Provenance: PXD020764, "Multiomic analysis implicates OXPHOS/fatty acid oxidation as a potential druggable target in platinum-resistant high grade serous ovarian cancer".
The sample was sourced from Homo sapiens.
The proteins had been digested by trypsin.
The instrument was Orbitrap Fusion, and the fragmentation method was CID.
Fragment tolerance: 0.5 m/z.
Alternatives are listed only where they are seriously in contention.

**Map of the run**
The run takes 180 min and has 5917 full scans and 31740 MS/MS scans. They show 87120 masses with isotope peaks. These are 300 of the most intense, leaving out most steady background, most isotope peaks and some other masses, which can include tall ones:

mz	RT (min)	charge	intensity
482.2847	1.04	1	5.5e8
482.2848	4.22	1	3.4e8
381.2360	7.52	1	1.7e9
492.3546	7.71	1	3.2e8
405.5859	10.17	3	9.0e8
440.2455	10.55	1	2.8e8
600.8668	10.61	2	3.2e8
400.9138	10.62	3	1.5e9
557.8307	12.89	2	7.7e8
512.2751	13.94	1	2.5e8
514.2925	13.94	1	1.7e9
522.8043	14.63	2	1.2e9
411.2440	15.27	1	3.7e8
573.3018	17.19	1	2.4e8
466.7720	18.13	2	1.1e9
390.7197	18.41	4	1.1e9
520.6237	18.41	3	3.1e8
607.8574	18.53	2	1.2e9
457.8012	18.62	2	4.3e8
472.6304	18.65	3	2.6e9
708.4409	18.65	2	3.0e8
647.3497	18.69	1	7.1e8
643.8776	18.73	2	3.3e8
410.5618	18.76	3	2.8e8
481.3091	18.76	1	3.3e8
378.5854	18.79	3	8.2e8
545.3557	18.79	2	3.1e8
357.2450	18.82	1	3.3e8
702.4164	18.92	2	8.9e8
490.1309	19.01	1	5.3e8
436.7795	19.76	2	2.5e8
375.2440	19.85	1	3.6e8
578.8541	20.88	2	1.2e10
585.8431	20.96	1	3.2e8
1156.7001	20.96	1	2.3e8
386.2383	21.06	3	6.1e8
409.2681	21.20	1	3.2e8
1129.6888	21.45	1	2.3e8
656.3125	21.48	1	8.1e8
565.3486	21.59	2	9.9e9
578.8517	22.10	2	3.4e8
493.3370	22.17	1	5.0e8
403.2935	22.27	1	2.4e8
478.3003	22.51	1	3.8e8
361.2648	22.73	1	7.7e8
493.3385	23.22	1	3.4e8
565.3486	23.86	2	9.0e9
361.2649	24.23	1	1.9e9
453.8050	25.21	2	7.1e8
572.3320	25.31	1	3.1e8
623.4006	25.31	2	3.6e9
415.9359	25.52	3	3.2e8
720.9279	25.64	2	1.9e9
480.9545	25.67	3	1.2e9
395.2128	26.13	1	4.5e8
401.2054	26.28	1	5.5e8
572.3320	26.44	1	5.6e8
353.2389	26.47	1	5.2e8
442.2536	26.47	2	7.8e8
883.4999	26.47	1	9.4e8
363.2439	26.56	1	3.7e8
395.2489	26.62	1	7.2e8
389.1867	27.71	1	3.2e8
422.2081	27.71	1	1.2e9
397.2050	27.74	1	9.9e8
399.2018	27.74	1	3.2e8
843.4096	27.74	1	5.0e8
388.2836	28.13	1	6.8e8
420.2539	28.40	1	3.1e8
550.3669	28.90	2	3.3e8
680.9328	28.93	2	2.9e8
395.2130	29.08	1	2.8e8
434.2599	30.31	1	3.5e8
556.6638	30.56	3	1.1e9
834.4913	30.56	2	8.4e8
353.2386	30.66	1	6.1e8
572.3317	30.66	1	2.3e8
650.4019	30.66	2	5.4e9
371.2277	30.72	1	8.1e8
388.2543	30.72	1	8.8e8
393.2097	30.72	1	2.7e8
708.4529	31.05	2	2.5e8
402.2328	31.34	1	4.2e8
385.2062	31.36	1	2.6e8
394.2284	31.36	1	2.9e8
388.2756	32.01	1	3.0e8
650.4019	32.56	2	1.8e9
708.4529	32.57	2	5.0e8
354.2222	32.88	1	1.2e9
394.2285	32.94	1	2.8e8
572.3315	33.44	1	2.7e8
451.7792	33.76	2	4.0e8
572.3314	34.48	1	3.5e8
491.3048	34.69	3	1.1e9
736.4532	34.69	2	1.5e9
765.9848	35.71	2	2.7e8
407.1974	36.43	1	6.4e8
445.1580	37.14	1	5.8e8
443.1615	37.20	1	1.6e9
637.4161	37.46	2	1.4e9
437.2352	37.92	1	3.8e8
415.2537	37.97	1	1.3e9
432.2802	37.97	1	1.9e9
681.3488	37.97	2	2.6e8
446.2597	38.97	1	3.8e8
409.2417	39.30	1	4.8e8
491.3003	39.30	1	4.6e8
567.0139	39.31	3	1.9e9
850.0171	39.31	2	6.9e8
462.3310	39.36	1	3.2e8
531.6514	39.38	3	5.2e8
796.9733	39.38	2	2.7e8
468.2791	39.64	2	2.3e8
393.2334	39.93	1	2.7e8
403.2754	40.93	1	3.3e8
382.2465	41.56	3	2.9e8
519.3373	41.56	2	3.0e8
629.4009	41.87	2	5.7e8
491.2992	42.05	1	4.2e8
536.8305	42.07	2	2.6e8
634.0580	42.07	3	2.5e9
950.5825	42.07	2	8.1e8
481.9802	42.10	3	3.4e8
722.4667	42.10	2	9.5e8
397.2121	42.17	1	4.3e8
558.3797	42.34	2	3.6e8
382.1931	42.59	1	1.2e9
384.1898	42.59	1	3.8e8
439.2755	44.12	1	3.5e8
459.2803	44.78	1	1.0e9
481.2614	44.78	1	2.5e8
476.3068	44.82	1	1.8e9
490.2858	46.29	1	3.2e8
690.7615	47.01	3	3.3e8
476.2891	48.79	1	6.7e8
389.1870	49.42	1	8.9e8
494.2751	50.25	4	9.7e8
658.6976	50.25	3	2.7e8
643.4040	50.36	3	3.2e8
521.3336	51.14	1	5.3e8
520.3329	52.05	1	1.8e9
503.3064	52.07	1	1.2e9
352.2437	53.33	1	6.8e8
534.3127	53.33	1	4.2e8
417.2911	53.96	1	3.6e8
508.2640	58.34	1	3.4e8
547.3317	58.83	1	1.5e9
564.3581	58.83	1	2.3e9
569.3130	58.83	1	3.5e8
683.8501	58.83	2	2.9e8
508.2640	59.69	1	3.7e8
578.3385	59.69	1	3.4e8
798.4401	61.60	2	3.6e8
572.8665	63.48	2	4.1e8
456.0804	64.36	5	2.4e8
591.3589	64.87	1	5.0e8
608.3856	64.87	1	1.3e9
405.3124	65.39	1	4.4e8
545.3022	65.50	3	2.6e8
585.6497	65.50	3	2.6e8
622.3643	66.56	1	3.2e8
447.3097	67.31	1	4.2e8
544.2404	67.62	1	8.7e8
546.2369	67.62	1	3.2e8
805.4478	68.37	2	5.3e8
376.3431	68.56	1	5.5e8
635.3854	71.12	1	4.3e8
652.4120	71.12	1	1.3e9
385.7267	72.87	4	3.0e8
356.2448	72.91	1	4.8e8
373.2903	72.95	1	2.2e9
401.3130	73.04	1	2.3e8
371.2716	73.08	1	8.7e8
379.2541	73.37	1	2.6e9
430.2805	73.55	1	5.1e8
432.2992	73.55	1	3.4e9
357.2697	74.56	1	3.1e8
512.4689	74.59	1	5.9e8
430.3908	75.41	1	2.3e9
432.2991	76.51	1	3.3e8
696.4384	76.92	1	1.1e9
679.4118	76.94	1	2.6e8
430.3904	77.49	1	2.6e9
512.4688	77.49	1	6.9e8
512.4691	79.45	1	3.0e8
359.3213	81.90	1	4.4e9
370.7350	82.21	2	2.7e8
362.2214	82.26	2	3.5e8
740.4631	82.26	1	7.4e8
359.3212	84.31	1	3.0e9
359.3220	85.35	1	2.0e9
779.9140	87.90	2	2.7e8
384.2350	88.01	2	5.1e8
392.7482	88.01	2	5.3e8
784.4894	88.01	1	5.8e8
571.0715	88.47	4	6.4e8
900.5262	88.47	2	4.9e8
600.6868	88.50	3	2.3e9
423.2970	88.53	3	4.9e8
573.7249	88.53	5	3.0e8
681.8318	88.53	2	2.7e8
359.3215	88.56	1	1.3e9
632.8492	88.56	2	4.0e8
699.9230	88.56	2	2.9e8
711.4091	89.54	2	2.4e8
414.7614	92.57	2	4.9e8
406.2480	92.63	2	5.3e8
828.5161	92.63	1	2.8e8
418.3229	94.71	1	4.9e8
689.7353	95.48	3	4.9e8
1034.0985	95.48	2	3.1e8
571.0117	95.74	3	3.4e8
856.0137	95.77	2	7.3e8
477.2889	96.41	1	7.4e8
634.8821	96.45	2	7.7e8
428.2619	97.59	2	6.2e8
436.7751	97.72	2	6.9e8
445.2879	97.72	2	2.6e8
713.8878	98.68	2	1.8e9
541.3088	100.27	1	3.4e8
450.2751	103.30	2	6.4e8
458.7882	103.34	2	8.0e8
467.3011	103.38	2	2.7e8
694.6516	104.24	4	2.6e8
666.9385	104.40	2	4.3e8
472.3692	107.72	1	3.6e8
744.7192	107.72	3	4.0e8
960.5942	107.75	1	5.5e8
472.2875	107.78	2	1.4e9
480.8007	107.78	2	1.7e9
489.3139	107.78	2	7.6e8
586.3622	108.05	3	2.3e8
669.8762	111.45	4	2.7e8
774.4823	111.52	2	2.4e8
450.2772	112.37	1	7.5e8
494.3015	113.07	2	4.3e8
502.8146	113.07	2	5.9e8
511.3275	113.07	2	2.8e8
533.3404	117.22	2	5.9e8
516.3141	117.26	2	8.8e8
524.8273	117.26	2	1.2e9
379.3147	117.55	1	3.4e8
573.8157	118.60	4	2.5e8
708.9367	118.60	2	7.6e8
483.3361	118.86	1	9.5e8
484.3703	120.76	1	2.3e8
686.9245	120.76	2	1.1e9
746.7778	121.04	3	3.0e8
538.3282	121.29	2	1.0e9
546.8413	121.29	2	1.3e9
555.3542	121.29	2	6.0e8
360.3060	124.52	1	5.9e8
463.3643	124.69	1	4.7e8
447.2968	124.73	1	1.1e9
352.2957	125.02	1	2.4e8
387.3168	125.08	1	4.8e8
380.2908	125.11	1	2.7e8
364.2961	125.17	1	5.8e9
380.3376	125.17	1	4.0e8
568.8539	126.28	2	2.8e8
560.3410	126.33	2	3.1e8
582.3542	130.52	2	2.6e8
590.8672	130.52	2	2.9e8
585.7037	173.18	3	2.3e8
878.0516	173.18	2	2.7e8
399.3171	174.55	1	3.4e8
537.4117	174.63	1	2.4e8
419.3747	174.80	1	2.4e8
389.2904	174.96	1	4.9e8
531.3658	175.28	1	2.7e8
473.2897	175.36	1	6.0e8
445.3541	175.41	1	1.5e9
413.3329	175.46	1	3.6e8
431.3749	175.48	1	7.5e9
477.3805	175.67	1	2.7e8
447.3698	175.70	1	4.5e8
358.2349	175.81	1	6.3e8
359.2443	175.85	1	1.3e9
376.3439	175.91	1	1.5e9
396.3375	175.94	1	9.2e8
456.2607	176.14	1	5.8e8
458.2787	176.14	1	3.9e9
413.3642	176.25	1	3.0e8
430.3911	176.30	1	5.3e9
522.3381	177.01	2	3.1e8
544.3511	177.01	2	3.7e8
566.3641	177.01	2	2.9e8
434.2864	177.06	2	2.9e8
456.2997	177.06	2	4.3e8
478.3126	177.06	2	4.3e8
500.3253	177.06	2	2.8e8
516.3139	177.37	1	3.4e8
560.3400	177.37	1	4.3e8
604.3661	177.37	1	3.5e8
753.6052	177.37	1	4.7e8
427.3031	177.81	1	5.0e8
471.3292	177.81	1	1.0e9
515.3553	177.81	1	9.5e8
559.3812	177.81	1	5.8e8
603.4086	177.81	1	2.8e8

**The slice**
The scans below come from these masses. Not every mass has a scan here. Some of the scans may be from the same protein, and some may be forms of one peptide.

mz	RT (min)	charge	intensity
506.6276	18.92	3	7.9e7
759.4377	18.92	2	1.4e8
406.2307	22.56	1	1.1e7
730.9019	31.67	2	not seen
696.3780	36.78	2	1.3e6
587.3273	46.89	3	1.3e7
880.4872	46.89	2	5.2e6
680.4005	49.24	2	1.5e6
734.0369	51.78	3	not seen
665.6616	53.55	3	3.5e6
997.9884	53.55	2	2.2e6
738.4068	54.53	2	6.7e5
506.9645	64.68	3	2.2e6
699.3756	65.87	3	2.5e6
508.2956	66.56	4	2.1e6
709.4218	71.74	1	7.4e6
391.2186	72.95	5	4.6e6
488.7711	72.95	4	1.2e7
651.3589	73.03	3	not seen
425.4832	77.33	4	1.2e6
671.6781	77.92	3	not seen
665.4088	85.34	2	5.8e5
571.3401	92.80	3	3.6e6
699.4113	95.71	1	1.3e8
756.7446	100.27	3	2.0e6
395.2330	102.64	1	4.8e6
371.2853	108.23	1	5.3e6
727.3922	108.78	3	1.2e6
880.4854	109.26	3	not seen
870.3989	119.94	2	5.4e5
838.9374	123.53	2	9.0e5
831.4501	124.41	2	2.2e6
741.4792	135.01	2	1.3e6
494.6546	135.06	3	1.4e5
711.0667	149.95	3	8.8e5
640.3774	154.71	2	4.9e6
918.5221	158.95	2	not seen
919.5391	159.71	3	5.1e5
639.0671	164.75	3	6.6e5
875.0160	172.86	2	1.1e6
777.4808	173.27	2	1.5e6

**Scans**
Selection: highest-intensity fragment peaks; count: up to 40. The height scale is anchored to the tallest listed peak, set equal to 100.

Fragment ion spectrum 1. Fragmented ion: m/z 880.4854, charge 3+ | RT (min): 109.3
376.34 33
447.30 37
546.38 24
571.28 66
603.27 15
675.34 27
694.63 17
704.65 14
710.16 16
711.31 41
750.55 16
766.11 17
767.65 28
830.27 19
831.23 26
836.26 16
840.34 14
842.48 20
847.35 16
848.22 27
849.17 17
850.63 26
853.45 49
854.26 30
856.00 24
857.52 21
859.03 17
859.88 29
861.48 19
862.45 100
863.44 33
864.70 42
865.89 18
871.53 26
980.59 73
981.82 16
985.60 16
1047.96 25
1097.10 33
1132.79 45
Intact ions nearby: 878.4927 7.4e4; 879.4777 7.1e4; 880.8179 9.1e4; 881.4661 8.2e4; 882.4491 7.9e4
Peaks accounted for:
y1	376.34
y2	447.30
y3	546.38
b3	571.28
y4	675.34
b11-H2O(2+)	694.63
y12(2+)	830.27
b7	980.59
b16(2+)	1047.96
b17(2+)	1097.10
b18(2+)	1132.79
Assignment: (tmt)-EVIPVNVPEAQEEMK(ac)EVAK(tmt) (highly likely)
Source protein: Bifunctional glutamate/proline--tRNA ligase (EPRS1, P07814)

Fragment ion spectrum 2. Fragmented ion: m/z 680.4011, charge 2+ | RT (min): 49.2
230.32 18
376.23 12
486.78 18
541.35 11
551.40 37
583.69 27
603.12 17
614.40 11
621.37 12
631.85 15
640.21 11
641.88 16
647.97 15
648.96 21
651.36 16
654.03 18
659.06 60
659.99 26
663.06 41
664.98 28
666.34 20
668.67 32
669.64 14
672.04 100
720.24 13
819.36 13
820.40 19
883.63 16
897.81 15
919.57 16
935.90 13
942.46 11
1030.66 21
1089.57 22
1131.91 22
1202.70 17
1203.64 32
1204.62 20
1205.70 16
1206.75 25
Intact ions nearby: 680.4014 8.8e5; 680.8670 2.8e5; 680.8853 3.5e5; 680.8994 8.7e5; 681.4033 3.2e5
Peaks accounted for:
y4	541.35
y5	640.21
b4	720.24
b5	819.36
Assignment: (tmt)-TFNQVVK(ac)PR (about even)
Source protein: G-patch domain and KOW motifs-containing protein (GPKOW, Q92917), if the peptide is right

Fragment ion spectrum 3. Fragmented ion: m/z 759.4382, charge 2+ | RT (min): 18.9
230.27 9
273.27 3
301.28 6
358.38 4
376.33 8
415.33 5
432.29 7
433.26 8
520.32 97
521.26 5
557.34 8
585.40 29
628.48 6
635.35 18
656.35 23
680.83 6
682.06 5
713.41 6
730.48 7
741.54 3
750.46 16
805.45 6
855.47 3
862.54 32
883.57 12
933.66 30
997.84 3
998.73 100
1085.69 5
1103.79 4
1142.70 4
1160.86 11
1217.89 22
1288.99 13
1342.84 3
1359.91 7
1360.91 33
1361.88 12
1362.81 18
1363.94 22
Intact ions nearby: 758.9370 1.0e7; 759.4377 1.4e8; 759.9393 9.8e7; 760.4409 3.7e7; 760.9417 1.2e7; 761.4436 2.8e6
Peaks accounted for:
y1-H2O	358.38
y1	376.33
y2-H2O	415.33
y2	433.26
y3	520.32
y3 iso1	521.26
a4	557.34
b4	585.40
a5	628.48
y4	635.35
b5	656.35
b6	713.41
parent-H2O(2+)	750.46
y5	805.45
a7	855.47
y6	862.54
b7	883.57
y7	933.66
b8	998.73
b9	1085.69
b10	1142.70
Assignment: (ac)-AGGK(tmt)AGK(ac)DSGK(tmt) (almost certain)
Source protein: Histone H2A.Z (H2AZ1, P0C0S5) (or a close relative)

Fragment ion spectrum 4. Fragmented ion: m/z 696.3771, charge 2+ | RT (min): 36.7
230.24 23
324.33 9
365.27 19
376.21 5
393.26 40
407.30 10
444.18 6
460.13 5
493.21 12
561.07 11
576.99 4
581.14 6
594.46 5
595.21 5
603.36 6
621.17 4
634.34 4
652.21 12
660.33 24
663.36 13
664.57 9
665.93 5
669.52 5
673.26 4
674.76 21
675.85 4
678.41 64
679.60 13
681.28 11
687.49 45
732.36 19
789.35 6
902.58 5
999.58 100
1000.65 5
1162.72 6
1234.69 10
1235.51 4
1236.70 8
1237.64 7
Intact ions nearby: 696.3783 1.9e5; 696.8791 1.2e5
Peaks accounted for:
a1	365.27
b1	393.26
b3	603.36
y5	660.33
parent-H2O(2+)	687.49
b4	732.36
y6	789.35
y7	902.58
y8	999.58
y8 iso1	1000.65
Assignment: (tmt)-YPLESK(ac)NNR (highly likely)
Source protein: Protein Jade-3 (JADE3, Q92613)

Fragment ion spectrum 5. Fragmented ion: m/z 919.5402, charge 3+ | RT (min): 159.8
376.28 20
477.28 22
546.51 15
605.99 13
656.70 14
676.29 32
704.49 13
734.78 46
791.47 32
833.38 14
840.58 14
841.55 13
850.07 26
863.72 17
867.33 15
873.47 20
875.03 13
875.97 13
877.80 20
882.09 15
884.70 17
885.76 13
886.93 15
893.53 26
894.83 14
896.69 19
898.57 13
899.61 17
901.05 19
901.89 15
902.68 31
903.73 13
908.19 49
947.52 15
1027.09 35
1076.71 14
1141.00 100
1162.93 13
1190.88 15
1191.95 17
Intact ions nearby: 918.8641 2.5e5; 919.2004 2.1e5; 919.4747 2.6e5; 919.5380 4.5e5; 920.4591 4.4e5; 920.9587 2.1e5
Peaks accounted for:
y1	376.28
y2	477.28
b9(2+)	605.99
b10(2+)	656.70
b11-H2O(2+) or b11-NH3(2+)	676.29
y4	704.49
b12(2+)	734.78
b13(2+)	791.47
y5	833.38
b6 or b14(2+)	840.58
y6	947.52
y7	1076.71
b20(2+)	1190.88
Assignment: (tmt)-VIMPLGSK(ac)LTGVIVENENITK(tmt) with an M+1 precursor (almost certain)
Source protein: Biorientation of chromosomes in cell division protein 1-like 1 (BOD1L1, Q8NFC6)

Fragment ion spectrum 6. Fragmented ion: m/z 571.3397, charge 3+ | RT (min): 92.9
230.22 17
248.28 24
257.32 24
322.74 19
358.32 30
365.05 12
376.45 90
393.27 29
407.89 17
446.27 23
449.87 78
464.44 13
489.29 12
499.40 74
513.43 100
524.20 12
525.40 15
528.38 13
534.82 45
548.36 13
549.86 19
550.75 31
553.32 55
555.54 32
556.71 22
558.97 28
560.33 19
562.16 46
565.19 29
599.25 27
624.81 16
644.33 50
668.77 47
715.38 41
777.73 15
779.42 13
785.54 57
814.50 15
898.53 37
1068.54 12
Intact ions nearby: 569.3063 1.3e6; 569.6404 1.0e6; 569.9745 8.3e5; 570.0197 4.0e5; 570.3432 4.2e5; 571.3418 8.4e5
Peaks accounted for:
y2(2+)	257.32
y3(2+)	322.74
b1 or y1-H2O	358.32
y1	376.45
b5(2+)	393.27
y5(2+)	407.89
b6(2+)	449.87
y6(2+)	464.44
b7(2+)	499.40
y2	513.43
b3	528.38
b8(2+)	534.82
b4	599.25
y3	644.33
b10(2+)	668.77
y4	715.38
b5	785.54
y5	814.50
b6	898.53
b8	1068.54
Assignment: (tmt)-QAVAWLVAMHK(tmt) (almost certain)
Source protein: Zinc finger FYVE domain-containing protein 21 (ZFYVE21, Q9BQ24)

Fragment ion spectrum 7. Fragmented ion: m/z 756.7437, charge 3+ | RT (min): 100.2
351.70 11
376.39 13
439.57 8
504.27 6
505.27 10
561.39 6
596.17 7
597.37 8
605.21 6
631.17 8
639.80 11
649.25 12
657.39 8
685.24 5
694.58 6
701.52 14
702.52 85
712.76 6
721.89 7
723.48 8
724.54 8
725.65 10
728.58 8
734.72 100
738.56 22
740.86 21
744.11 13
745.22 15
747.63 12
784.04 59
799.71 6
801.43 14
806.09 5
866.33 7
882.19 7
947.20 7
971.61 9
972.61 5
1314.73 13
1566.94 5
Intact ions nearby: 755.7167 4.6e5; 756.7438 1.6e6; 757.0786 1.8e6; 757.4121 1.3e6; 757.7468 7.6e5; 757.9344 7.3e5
Peaks accounted for:
y4(2+)	351.70
y1	376.39
y3	605.21
b9(2+)	649.25
y4	702.52
b10-H2O(2+)	725.65
b10(2+)	734.72
b11(2+)	784.04
y5	801.43
b14(2+)	947.20
y6	971.61
y6 iso1	972.61
b11	1566.94
Assignment: (tmt)-IEYDTFGELK(ac)VPNDK(tmt) (highly likely)
Source protein: Fumarate hydratase, mitochondrial (FH, P07954)

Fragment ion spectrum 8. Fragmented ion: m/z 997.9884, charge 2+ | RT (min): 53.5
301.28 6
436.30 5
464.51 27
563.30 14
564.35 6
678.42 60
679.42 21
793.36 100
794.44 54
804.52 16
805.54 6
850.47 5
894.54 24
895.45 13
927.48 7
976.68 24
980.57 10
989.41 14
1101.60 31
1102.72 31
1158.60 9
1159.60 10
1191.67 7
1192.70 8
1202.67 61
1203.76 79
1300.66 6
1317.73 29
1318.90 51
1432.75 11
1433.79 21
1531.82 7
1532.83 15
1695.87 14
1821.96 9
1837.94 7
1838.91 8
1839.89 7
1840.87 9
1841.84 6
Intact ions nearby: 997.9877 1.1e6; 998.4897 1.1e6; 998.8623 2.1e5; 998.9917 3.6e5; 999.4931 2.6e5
Peaks accounted for:
b1	301.28
a2	436.30
b2	464.51
b3	563.30
b3 iso1	564.35
b4	678.42
b4 iso1	679.42
b5	793.36
b5 iso1	794.44
y6	804.52
y6 iso1	805.54
b6	894.54
b6 iso1	895.45
y9	1101.60
b9	1191.67
y10	1202.67
y11-NH3	1300.66
y11	1317.73
y12	1432.75
b11-NH3	1433.79
y13	1531.82
Assignment: (tmt)-AYVDDTPAEQMK(ac)AER (almost certain)
Source protein: Bifunctional glutamate/proline--tRNA ligase (EPRS1, P07814)

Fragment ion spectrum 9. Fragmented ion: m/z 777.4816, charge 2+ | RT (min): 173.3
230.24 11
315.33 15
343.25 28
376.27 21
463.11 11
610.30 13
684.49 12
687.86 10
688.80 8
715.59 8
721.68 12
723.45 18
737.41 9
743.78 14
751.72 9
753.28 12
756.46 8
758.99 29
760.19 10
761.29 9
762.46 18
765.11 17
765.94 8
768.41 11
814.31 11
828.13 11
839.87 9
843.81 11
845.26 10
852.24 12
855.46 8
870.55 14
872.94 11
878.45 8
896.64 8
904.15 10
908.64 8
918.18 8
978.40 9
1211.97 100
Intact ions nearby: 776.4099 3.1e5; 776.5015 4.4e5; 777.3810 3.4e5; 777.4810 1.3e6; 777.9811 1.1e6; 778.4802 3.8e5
Peaks accounted for:
a1	315.33
b1	343.25
y1	376.27
y3	610.30
b4	684.49
y4	723.45
parent-H2O(2+)	768.41
y5	870.55
y8	1211.97
Assignment: (tmt)-IPMLFLFSK(tmt) (almost certain)
Source protein: ER degradation-enhancing alpha-mannosidase-like protein 3 (EDEM3, Q9BZQ6)

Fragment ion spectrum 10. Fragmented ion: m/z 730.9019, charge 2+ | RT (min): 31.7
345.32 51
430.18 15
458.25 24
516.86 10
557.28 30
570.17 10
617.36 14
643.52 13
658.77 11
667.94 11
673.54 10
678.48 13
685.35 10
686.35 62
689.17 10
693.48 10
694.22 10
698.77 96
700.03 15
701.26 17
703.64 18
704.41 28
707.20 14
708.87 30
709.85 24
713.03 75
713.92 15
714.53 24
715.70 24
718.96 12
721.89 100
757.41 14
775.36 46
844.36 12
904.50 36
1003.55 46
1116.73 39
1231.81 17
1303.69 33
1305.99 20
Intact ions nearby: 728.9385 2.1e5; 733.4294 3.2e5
Peaks accounted for:
b1	345.32
a2	430.18
b2	458.25
b3	557.28
y5	617.36
b4	686.35
y6	704.41
parent-H2O(2+)	721.89
b5	757.41
y7	775.36
b6	844.36
y8	904.50
y9	1003.55
y10	1116.73
Assignment: (tmt)-DIVEASSQK(ac)GR (almost certain)
Source protein: Cap-specific mRNA (nucleoside-2'-O-)-methyltransferase 1 (CMTR1, Q8N1G2)

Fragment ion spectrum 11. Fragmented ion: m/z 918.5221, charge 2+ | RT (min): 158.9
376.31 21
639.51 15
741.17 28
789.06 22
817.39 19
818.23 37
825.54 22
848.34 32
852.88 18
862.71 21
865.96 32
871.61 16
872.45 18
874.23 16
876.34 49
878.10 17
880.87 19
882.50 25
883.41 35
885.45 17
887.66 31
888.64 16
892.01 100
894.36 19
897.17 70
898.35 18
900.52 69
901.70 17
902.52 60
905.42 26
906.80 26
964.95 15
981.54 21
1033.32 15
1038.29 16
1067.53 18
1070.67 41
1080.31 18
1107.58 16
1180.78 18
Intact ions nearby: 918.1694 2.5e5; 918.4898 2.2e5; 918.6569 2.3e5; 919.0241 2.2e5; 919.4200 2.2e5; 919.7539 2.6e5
Peaks accounted for:
y1	376.31
y5	882.50
b7	1067.53
Assignment: (tmt)-ETLAYFIYMVK(tmt) (about even)
Source protein: Histone deacetylase complex subunit SAP30L (SAP30L, Q9HAJ7), if the peptide is right

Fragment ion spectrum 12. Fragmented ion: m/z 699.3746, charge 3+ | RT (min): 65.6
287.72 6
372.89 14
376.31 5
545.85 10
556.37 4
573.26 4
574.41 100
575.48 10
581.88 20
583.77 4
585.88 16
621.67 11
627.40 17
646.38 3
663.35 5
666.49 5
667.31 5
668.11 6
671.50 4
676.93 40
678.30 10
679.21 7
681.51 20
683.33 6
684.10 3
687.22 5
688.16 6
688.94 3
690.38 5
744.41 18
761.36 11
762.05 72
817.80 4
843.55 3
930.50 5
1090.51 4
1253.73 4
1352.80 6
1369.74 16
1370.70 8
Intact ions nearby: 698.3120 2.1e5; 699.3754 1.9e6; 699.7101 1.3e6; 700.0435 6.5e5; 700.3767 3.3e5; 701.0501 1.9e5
Peaks accounted for:
y4(2+)	372.89
y1	376.31
b7(2+)	545.85
y3	574.41
y3 iso1	575.48
y7(2+)	583.77
b8(2+)	627.40
b9(2+)	676.93
y4	744.41
y10(2+) or b10(2+)	762.05
y5	843.55
b6	930.50
b7	1090.51
b8	1253.73
b9	1352.80
Assignment: (tmt)-NTEDLQC(cam)YVK(ac)PTK(tmt) (almost certain)
Source protein: Protein Jade-3 (JADE3, Q92613)

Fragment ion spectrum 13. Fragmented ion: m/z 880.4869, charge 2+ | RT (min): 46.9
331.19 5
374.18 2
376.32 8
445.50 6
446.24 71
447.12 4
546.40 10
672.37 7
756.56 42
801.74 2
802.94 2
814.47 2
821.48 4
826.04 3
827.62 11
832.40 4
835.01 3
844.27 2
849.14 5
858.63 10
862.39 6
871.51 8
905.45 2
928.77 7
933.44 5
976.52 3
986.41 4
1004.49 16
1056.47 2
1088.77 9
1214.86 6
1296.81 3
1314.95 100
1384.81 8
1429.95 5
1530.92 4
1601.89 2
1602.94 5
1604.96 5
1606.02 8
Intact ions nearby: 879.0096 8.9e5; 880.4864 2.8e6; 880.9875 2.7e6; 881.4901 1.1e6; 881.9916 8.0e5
Peaks accounted for:
b1	331.19
y1	376.32
b2	446.24
b2 iso1	447.12
y2	546.40
b4	672.37
y4	756.56
b5-H2O	814.47
y5	827.62
b5	832.40
parent-H2O(2+)	871.51
a6	905.45
y6	928.77
b6	933.44
a7	976.52
b7-H2O	986.41
b7	1004.49
y7	1088.77
b9	1214.86
y9-H2O	1296.81
y9	1314.95
b10	1384.81
y10	1429.95
Assignment: (tmt)-TDPEC(cam)TAPIK(ac)K(tmt) (almost certain)
Source protein: Cap-specific mRNA (nucleoside-2'-O-)-methyltransferase 1 (CMTR1, Q8N1G2)

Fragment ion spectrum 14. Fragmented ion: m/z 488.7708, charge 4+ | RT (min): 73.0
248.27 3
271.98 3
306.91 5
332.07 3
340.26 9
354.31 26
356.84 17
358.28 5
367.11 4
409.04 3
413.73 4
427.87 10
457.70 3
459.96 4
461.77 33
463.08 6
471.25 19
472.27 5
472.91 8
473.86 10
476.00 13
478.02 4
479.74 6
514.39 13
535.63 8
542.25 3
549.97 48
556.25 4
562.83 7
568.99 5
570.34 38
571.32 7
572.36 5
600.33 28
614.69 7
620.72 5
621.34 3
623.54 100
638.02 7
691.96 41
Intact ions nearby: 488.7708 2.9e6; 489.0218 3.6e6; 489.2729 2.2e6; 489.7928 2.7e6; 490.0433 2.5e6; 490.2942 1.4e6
Peaks accounted for:
y2	271.98
b4(2+)	354.31
y5(2+)	356.84
b1	358.28
b5(2+)	427.87
y10(3+)	461.77
b2	471.25
b2 iso1	472.27
y7(2+)	514.39
a3	542.25
y8(2+)	549.97
b7(2+)	556.25
b3	570.34
b3 iso1	571.32
y9(2+)	623.54
y10(2+)	691.96
Assignment: (tmt)-QLVHFAWEHFRPR (almost certain)
Source protein: Opioid growth factor receptor (OGFR, Q9NZT2)

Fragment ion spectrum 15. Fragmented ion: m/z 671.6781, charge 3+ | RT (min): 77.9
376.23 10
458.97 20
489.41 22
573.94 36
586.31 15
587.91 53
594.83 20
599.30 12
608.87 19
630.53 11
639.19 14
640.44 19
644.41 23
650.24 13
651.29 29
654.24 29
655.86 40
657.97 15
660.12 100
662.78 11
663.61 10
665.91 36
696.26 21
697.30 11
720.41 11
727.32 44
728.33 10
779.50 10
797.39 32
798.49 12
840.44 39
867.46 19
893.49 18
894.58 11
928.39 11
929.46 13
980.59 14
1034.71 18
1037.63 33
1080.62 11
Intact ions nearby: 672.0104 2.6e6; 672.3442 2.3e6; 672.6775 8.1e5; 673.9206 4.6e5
Peaks accounted for:
b7(2+) or y10-H2O(2+)	608.87
y5	639.19
a3 or b8-H2O(2+)	650.24
parent-H2O(3+)	665.91
y6	696.26
y6 iso1	697.30
b4	779.50
y7	797.39
y7 iso1	798.49
b5	893.49
b5 iso1	894.58
Assignment: (tmt)-VYWTNWHTGTISYR (highly likely)
Source protein: Prolow-density lipoprotein receptor-related protein 1 (LRP1, Q07954)

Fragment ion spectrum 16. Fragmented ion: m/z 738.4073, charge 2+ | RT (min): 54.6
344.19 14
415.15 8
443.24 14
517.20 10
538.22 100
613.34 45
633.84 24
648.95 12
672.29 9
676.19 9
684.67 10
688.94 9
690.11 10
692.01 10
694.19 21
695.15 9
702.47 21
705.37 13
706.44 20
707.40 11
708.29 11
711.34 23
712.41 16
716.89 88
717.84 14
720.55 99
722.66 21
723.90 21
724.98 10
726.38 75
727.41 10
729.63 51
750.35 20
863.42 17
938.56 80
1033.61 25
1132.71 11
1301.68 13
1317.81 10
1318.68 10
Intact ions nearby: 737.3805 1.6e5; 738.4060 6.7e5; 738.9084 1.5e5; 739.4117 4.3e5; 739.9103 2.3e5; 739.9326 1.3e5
Peaks accounted for:
b1	344.19
a2	415.15
b2	443.24
y8(2+)	517.20
y4	538.22
b3	613.34
b4	726.38
b4 iso1	727.41
parent-H2O(2+)	729.63
y6	750.35
y7	863.42
b6	938.56
y8	1033.61
y9	1132.71
b9	1301.68
Assignment: (tmt)-NVK(ac)LPDAYER (almost certain)
Source protein: Glucose-6-phosphate 1-dehydrogenase (G6PD, P11413)

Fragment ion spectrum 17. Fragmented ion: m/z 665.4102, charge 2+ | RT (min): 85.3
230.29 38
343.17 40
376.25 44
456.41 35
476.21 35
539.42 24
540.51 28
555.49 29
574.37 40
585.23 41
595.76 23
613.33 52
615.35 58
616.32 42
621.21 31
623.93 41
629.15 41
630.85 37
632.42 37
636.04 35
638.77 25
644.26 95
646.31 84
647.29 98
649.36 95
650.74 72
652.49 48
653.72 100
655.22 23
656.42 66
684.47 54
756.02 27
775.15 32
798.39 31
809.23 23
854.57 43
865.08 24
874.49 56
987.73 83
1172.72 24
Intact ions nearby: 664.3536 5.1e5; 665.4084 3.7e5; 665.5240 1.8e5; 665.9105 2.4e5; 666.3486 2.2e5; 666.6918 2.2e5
Peaks accounted for:
b1	343.17
b2	456.41
y4	476.21
b3	555.49
y5	646.31
parent-H2O(2+)	656.42
b4	684.47
y6	775.15
b5	854.57
y7	874.49
y8	987.73
Assignment: (tmt)-IIVEK(ac)PFGR (almost certain)
Source protein: Glucose-6-phosphate 1-dehydrogenase (G6PD, P11413)

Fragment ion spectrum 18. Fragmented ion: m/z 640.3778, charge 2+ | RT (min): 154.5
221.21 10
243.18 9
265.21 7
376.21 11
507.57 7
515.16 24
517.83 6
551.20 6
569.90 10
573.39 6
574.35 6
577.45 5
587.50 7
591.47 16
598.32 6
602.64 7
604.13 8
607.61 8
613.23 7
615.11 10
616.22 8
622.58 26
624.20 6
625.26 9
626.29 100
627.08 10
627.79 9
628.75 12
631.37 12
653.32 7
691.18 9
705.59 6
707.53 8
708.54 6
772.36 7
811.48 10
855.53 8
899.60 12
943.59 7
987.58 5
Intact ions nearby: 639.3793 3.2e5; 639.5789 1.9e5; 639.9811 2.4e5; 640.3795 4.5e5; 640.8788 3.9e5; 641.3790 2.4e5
Peaks accounted for: -
Assignment: unknown

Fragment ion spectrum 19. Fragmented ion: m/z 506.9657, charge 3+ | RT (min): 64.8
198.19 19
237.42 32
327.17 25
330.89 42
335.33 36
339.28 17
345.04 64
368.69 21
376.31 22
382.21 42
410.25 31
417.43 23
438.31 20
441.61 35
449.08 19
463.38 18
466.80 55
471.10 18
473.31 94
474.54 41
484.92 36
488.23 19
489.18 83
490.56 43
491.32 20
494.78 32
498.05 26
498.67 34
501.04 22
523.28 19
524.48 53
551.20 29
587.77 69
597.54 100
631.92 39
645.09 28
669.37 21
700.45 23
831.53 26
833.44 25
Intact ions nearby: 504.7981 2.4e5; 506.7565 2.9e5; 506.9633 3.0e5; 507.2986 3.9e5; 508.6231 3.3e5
Peaks accounted for:
y3-H2O	327.17
y3 or b4(2+)	345.04
b5(2+) or a2	410.25
b2	438.31
b10(3+)	449.08
b6(2+)	466.80
y8(2+)	484.92
parent-H2O(3+)	501.04
b7(2+) or a3	523.28
b3	551.20
b8(2+)	587.77
y6	700.45
y7	831.53
Assignment: (tmt)-AHIHMLLEGLR (almost certain)
Source protein: Protein UXT (UXT, Q9UBK9)

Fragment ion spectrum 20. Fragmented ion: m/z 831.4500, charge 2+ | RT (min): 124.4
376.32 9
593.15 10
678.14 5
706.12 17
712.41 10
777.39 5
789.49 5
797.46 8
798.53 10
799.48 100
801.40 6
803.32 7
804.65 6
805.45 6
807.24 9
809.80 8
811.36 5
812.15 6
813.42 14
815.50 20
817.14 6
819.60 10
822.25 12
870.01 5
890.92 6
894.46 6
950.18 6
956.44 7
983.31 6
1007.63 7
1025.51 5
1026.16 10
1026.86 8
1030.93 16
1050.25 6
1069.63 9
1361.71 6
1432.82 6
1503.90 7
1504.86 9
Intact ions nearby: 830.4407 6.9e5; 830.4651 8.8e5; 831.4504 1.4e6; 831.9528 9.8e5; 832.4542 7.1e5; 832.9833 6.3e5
Peaks accounted for:
b3	593.15
b4	706.12
y6	712.41
b5-H2O	819.60
parent-H2O(2+)	822.25
y8	956.44
b7	1007.63
y9	1069.63
y11	1361.71
Assignment: (tmt)-AYELMLGFYGIR (highly likely)
Source protein: Opioid growth factor receptor (OGFR, Q9NZT2)

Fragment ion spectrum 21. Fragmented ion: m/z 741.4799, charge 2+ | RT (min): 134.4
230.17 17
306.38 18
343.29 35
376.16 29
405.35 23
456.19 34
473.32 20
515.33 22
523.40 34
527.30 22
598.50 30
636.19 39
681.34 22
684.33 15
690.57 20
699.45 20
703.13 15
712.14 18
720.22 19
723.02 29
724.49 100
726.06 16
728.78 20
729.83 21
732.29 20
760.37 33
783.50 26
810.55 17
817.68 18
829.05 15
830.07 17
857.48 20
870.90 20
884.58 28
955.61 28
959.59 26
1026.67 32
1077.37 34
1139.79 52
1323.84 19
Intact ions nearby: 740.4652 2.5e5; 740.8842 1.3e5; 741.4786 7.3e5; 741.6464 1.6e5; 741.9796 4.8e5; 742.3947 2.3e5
Peaks accounted for:
b1	343.29
y1	376.16
b2	456.19
y2	523.40
b3	527.30
b4	598.50
b5	699.45
y4	783.50
y5	884.58
y6	955.61
b7	959.59
y7	1026.67
y8	1139.79
Assignment: (tmt)-IIAATFLFK(tmt) (almost certain)
Source protein: Isopentenyl-diphosphate Delta-isomerase 1 (IDI1, Q13907)

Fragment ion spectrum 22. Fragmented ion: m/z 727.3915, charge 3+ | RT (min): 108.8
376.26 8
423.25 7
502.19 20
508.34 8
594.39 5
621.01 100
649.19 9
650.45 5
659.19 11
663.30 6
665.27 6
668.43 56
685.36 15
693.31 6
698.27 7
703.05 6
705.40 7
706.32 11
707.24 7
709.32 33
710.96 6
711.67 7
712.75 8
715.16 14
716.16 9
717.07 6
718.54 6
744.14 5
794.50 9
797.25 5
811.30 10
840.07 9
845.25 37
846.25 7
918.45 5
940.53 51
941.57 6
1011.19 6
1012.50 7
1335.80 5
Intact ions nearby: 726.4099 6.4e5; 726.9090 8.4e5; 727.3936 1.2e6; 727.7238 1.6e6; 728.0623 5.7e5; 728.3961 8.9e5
Peaks accounted for:
y7(2+)	423.25
y4	502.19
y8(2+)	508.34
y10(2+)	621.01
y5	649.19
b9-H2O(2+)	659.19
b9(2+)	668.43
y11(2+)	685.36
b4	698.27
b5	811.30
b12(2+)	840.07
y7	845.25
y7 iso1	846.25
b6	940.53
b6 iso1	941.57
Assignment: (tmt)-SSFFIEPQK(ac)PVFPETR (almost certain)
Source protein: Chromosome alignment-maintaining phosphoprotein 1 (CHAMP1, Q96JM3)

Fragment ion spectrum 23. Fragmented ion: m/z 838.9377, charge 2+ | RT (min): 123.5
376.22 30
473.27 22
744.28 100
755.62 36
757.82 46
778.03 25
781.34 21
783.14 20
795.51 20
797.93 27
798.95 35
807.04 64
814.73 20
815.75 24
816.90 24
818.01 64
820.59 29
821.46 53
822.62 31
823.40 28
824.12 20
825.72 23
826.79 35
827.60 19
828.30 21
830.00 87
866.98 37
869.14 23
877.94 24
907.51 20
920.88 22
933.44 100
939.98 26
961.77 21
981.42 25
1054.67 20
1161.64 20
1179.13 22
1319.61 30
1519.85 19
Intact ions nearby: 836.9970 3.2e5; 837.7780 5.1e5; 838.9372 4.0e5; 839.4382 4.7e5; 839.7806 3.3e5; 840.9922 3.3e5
Peaks accounted for:
b5	744.28
parent-H2O(2+)	830.00
b6	907.51
y7	933.44
b7	1054.67
y9	1161.64
y11	1319.61
Assignment: (tmt)-QSALDYFMFAVR (highly likely)
Source protein: Opioid growth factor receptor (OGFR, Q9NZT2)

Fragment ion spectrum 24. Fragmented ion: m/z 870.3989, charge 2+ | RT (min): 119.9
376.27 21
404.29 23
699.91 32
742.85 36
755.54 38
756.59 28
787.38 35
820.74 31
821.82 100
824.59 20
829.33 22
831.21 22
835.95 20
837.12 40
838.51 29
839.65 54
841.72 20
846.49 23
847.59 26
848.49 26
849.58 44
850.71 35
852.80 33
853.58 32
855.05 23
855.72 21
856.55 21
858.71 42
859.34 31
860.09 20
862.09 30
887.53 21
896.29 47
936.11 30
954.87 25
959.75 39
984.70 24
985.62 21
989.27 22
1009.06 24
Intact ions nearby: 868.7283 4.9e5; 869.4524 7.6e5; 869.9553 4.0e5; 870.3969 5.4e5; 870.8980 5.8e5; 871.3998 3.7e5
Peaks accounted for: -
Assignment: unassigned

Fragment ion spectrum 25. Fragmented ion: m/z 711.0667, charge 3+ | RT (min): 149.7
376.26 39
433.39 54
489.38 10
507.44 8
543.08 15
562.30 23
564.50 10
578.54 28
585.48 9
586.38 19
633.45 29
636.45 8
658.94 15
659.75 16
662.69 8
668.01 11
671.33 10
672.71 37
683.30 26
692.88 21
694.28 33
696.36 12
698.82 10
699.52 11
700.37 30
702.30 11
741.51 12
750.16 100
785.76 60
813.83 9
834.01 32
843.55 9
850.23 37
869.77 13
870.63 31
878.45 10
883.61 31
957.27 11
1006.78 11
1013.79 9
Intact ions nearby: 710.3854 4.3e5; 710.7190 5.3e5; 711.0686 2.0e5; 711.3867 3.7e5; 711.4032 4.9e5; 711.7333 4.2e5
Peaks accounted for:
y1	376.26
y2	433.39
b7(2+)	507.44
b8(2+)	543.08
y3	562.30
b9(2+)	578.54
y4	633.45
b11(2+)	700.37
b12(2+)	750.16
b13(2+)	785.76
b6	843.55
b14(2+)	850.23
b15(2+)	878.45
b7	1013.79
Assignment: (tmt)-IANAIMK(ac)AADEVAEGK(tmt) (almost certain)
Source protein: Fumarate hydratase, mitochondrial (FH, P07954)

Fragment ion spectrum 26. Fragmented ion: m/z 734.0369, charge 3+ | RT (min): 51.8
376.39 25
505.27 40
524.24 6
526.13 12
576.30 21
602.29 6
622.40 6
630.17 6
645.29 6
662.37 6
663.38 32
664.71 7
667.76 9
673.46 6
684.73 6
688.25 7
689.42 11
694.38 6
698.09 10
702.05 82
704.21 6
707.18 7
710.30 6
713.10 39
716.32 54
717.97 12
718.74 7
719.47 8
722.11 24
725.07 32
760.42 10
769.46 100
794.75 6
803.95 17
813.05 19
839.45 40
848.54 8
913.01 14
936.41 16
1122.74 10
Peaks accounted for:
y1	376.39
y2	505.27
y3	576.30
b3	622.40
y4-H2O	645.29
y4	663.38
y10(2+)	717.97
b10-H2O(2+)	725.07
b11-H2O(2+)	760.42
b11(2+)	769.46
b12-H2O(2+)	803.95
b12(2+)	813.05
b13-H2O(2+)	839.45
b13(2+)	848.54
b14(2+)	913.01
b6	936.41
Assignment: (tmt)-NDYSGK(ac)WTDQASAEK(tmt) (almost certain)
Source protein: Biorientation of chromosomes in cell division protein 1-like 1 (BOD1L1, Q8NFC6)

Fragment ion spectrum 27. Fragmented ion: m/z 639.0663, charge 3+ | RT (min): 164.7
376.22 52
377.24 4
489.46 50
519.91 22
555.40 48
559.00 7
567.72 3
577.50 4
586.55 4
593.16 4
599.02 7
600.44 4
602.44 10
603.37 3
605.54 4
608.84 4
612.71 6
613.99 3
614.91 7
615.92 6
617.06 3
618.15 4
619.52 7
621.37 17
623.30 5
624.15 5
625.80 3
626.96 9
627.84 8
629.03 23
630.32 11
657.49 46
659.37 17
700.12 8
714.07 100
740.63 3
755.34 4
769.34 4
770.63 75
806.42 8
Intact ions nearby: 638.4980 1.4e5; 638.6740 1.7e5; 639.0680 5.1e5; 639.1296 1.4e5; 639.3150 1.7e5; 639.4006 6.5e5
Peaks accounted for:
y1	376.22
y1 iso1	377.24
y2	489.46
b7(2+)	519.91
b8(2+)	555.40
y3	602.44
y3 iso1	603.37
b9(2+)	629.03
y9(2+)	630.32
b10(2+)	657.49
y4	659.37
b11(2+)	714.07
b5	755.34
b12(2+)	770.63
y5	806.42
Assignment: (tmt)-MPTPVIK(ac)AFGILK(tmt) (almost certain)
Source protein: Fumarate hydratase, mitochondrial (FH, P07954)

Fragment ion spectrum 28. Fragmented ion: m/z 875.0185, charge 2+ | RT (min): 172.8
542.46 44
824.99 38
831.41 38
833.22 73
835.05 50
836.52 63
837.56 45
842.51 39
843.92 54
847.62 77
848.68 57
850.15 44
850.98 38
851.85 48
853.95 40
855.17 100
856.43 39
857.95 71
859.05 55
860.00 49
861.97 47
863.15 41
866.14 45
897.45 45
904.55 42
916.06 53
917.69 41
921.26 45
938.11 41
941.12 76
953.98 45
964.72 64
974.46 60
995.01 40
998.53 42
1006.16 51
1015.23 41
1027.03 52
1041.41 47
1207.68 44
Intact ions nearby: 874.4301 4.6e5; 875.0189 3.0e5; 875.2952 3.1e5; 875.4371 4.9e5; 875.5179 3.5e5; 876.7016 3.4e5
Peaks accounted for:
b3	542.46
parent-H2O(2+)	866.14
b7	974.46
y11	1207.68
Assignment: (tmt)-ALQFADVIVLFGAR (about even)
Source protein: 2-hydroxyacyl-CoA lyase 1 (HACL1, Q9UJ83), if the peptide is right

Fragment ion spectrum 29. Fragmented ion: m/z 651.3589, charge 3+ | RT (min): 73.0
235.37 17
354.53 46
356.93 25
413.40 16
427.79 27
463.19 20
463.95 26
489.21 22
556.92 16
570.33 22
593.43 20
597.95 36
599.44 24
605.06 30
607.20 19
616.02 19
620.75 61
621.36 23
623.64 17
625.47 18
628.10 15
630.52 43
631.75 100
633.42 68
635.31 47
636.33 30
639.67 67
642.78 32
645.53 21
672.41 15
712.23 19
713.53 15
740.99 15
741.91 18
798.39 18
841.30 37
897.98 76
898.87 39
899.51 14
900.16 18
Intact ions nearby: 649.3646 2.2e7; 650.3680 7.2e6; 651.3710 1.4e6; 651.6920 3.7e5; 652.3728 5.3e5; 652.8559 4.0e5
Same neutral mass as scan 14, in a different charge state and at about the same time. The peaks in common include that scan's b3, b4(2+), b5(2+) and y9(2+).
Peaks accounted for:
b4(2+)	354.53
b5(2+)	427.79
b6(2+)	463.19
b3	570.33
b12(3+)	593.43
b8(2+)	620.75
y9(2+)	623.64
parent-H2O(3+)	645.53
y5	712.23
y12(2+)	798.39
y6	841.30
Assignment: (tmt)-QLVHFAWEHFRPR (almost certain)
Source protein: Opioid growth factor receptor (OGFR, Q9NZT2)

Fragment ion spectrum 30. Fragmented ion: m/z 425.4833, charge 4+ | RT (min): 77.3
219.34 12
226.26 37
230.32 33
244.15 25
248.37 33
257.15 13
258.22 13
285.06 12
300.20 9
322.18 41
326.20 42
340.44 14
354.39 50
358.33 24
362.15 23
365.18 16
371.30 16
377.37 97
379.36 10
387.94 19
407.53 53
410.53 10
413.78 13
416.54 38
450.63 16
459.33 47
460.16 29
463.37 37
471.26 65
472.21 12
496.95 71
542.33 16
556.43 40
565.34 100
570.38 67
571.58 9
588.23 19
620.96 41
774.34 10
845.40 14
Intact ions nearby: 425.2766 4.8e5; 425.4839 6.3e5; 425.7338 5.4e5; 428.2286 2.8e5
Compared with scan 14, the neutral mass is about 253.15 Da lighter. Recurring here: that scan's b1, b2, b3, b4(2+) and b7(2+). Shifted by that mass, divided by the ion's charge: that scan's y5(2+) to 230.32 (y3(2+) here), y7(2+) to 387.94 (y5(2+) here), y9(2+) to 496.95 (y7(2+) here), y10(2+) to 565.34 (y8(2+) here), y10(3+) to 377.37 (y8(3+) here).
Peaks accounted for:
y3(2+)	230.32
y2	322.18
b4(2+)	354.39
b1	358.33
y8(3+)	377.37
y5(2+)	387.94
y9(3+)	410.53
y3	459.33
b6(2+)	463.37
b2	471.26
b2 iso1	472.21
y7(2+)	496.95
a3	542.33
b7(2+)	556.43
y8(2+)	565.34
b3	570.38
y4	588.23
b8(2+)	620.96
y5	774.34
y6	845.40
Assignment: (tmt)-QLVHFAWEHFR (almost certain)
Source protein: Opioid growth factor receptor (OGFR, Q9NZT2)

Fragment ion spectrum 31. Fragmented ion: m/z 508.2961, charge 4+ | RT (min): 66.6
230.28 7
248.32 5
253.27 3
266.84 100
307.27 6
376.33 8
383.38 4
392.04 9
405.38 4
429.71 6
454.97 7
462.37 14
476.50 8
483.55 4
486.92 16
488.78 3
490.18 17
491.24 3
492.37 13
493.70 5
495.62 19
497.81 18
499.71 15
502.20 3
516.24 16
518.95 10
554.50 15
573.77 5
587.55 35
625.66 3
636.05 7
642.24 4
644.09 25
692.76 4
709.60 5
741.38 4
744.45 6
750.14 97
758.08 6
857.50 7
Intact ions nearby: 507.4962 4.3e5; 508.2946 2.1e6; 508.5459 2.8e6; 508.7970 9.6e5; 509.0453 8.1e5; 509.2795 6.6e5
Peaks accounted for: -
Assignment: no confident match

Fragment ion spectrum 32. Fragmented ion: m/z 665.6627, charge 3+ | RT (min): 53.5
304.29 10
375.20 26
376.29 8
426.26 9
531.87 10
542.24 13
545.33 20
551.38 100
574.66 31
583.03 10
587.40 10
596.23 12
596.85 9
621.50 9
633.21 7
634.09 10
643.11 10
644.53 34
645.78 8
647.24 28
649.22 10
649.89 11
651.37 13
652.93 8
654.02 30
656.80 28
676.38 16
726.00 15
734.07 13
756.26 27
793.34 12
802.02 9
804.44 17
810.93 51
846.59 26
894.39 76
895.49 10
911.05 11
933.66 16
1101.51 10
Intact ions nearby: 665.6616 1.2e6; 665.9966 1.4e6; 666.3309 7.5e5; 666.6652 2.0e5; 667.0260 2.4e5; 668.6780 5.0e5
The same neutral mass as scan 8, in a different charge state and at about the same time. Recurring here: that scan's b5, b6, y6 and y9.
Peaks accounted for:
y2	304.29
y3	375.20
y3 iso1	376.29
b8(2+)	531.87
y9-H2O(2+)	542.24
y4	545.33
y9(2+)	551.38
b9-H2O(2+)	587.40
b9(2+)	596.23
b10-H2O(2+)	651.37
y5	676.38
b11(2+)	726.00
b5	793.34
b12-H2O(2+)	802.02
y6	804.44
b12(2+)	810.93
b13(2+)	846.59
b6	894.39
b6 iso1	895.49
b14(2+)	911.05
y9	1101.51
Assignment: (tmt)-AYVDDTPAEQMK(ac)AER (almost certain)
Source protein: Bifunctional glutamate/proline--tRNA ligase (EPRS1, P07814)

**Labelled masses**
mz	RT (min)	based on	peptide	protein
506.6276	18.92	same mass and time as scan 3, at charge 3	(ac)-AGGK(tmt)AGK(ac)DSGK(tmt)	H2AZ1 (or a close relative)
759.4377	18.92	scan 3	(ac)-AGGK(tmt)AGK(ac)DSGK(tmt)	H2AZ1 (or a close relative)
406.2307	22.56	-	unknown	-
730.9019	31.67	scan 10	(tmt)-DIVEASSQK(ac)GR	CMTR1
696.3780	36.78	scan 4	(tmt)-YPLESK(ac)NNR	JADE3
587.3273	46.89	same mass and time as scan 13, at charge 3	(tmt)-TDPEC(cam)TAPIK(ac)K(tmt)	CMTR1
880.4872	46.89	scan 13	(tmt)-TDPEC(cam)TAPIK(ac)K(tmt)	CMTR1
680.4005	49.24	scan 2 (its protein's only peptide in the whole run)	(tmt)-TFNQVVK(ac)PR (uncertain)	GPKOW, if the peptide is right (rests on one peptide)
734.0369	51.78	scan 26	(tmt)-NDYSGK(ac)WTDQASAEK(tmt)	BOD1L1
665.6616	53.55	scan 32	(tmt)-AYVDDTPAEQMK(ac)AER	EPRS1
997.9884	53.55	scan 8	(tmt)-AYVDDTPAEQMK(ac)AER	EPRS1
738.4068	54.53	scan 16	(tmt)-NVK(ac)LPDAYER	G6PD
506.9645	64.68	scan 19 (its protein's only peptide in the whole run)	(tmt)-AHIHMLLEGLR	UXT (rests on one peptide)
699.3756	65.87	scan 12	(tmt)-NTEDLQC(cam)YVK(ac)PTK(tmt)	JADE3
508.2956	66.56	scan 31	unknown	-
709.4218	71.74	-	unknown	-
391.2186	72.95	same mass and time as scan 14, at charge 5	(tmt)-QLVHFAWEHFRPR	OGFR
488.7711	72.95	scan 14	(tmt)-QLVHFAWEHFRPR	OGFR
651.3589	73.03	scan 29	(tmt)-QLVHFAWEHFRPR	OGFR
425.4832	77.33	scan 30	(tmt)-QLVHFAWEHFR	OGFR
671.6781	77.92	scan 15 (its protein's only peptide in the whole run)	(tmt)-VYWTNWHTGTISYR	LRP1 (rests on one peptide)
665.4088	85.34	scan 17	(tmt)-IIVEK(ac)PFGR	G6PD
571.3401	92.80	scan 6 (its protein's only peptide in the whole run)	(tmt)-QAVAWLVAMHK(tmt)	ZFYVE21 (rests on one peptide)
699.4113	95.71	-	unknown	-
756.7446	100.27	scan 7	(tmt)-IEYDTFGELK(ac)VPNDK(tmt)	FH
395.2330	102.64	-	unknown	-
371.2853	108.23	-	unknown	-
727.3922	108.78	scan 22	(tmt)-SSFFIEPQK(ac)PVFPETR	CHAMP1
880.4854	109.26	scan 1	(tmt)-EVIPVNVPEAQEEMK(ac)EVAK(tmt)	EPRS1
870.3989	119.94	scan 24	unknown	-
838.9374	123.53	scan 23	(tmt)-QSALDYFMFAVR	OGFR
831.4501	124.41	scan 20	(tmt)-AYELMLGFYGIR	OGFR
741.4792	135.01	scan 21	(tmt)-IIAATFLFK(tmt)	IDI1
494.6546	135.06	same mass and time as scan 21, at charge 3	(tmt)-IIAATFLFK(tmt)	IDI1
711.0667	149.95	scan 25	(tmt)-IANAIMK(ac)AADEVAEGK(tmt)	FH
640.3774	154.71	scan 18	unknown	-
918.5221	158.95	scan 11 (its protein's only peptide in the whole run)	(tmt)-ETLAYFIYMVK(tmt) (uncertain)	SAP30L, if the peptide is right (rests on one peptide)
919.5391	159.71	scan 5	(tmt)-VIMPLGSK(ac)LTGVIVENENITK(tmt) with an M+1 precursor	BOD1L1
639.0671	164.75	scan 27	(tmt)-MPTPVIK(ac)AFGILK(tmt)	FH
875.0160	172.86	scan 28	(tmt)-ALQFADVIVLFGAR (uncertain)	HACL1, if the peptide is right
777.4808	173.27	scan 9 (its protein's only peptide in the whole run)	(tmt)-IPMLFLFSK(tmt)	EDEM3 (rests on one peptide)

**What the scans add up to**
- Scans 1, 8 and 32: 2 peptides of Bifunctional glutamate/proline--tRNA ligase (EPRS1, P07814). These scans cover residues 289-303 and 514-532 of its 1512 residues.
- Scans 4 and 12: 2 peptides of Protein Jade-3 (JADE3, Q92613). These scans cover residues 596-604 and 726-738 of its 823 residues.
- Scans 5 and 26: 2 peptides of Biorientation of chromosomes in cell division protein 1-like 1 (BOD1L1, Q8NFC6). These scans cover residues 1382-1402 and 2607-2621 of its 3051 residues.
- Scans 7, 25 and 27: 3 peptides of Fumarate hydratase, mitochondrial (FH, P07954). These scans cover residues 52-66, 88-100 and 116-131 of its 510 residues.
- Scans 10 and 13: 2 peptides of Cap-specific mRNA (nucleoside-2'-O-)-methyltransferase 1 (CMTR1, Q8N1G2). These scans cover residues 5-15 and 115-125 of its 835 residues.
- Scans 14, 20, 23, 29 and 30: 4 peptides of Opioid growth factor receptor (OGFR, Q9NZT2). These scans cover residues 170-181, 251-262 and 269-281 of its 677 residues.
- Scans 16 and 17: 2 peptides of Glucose-6-phosphate 1-dehydrogenase (G6PD, P11413). These scans cover residues 167-175 and 430-439 of its 515 residues.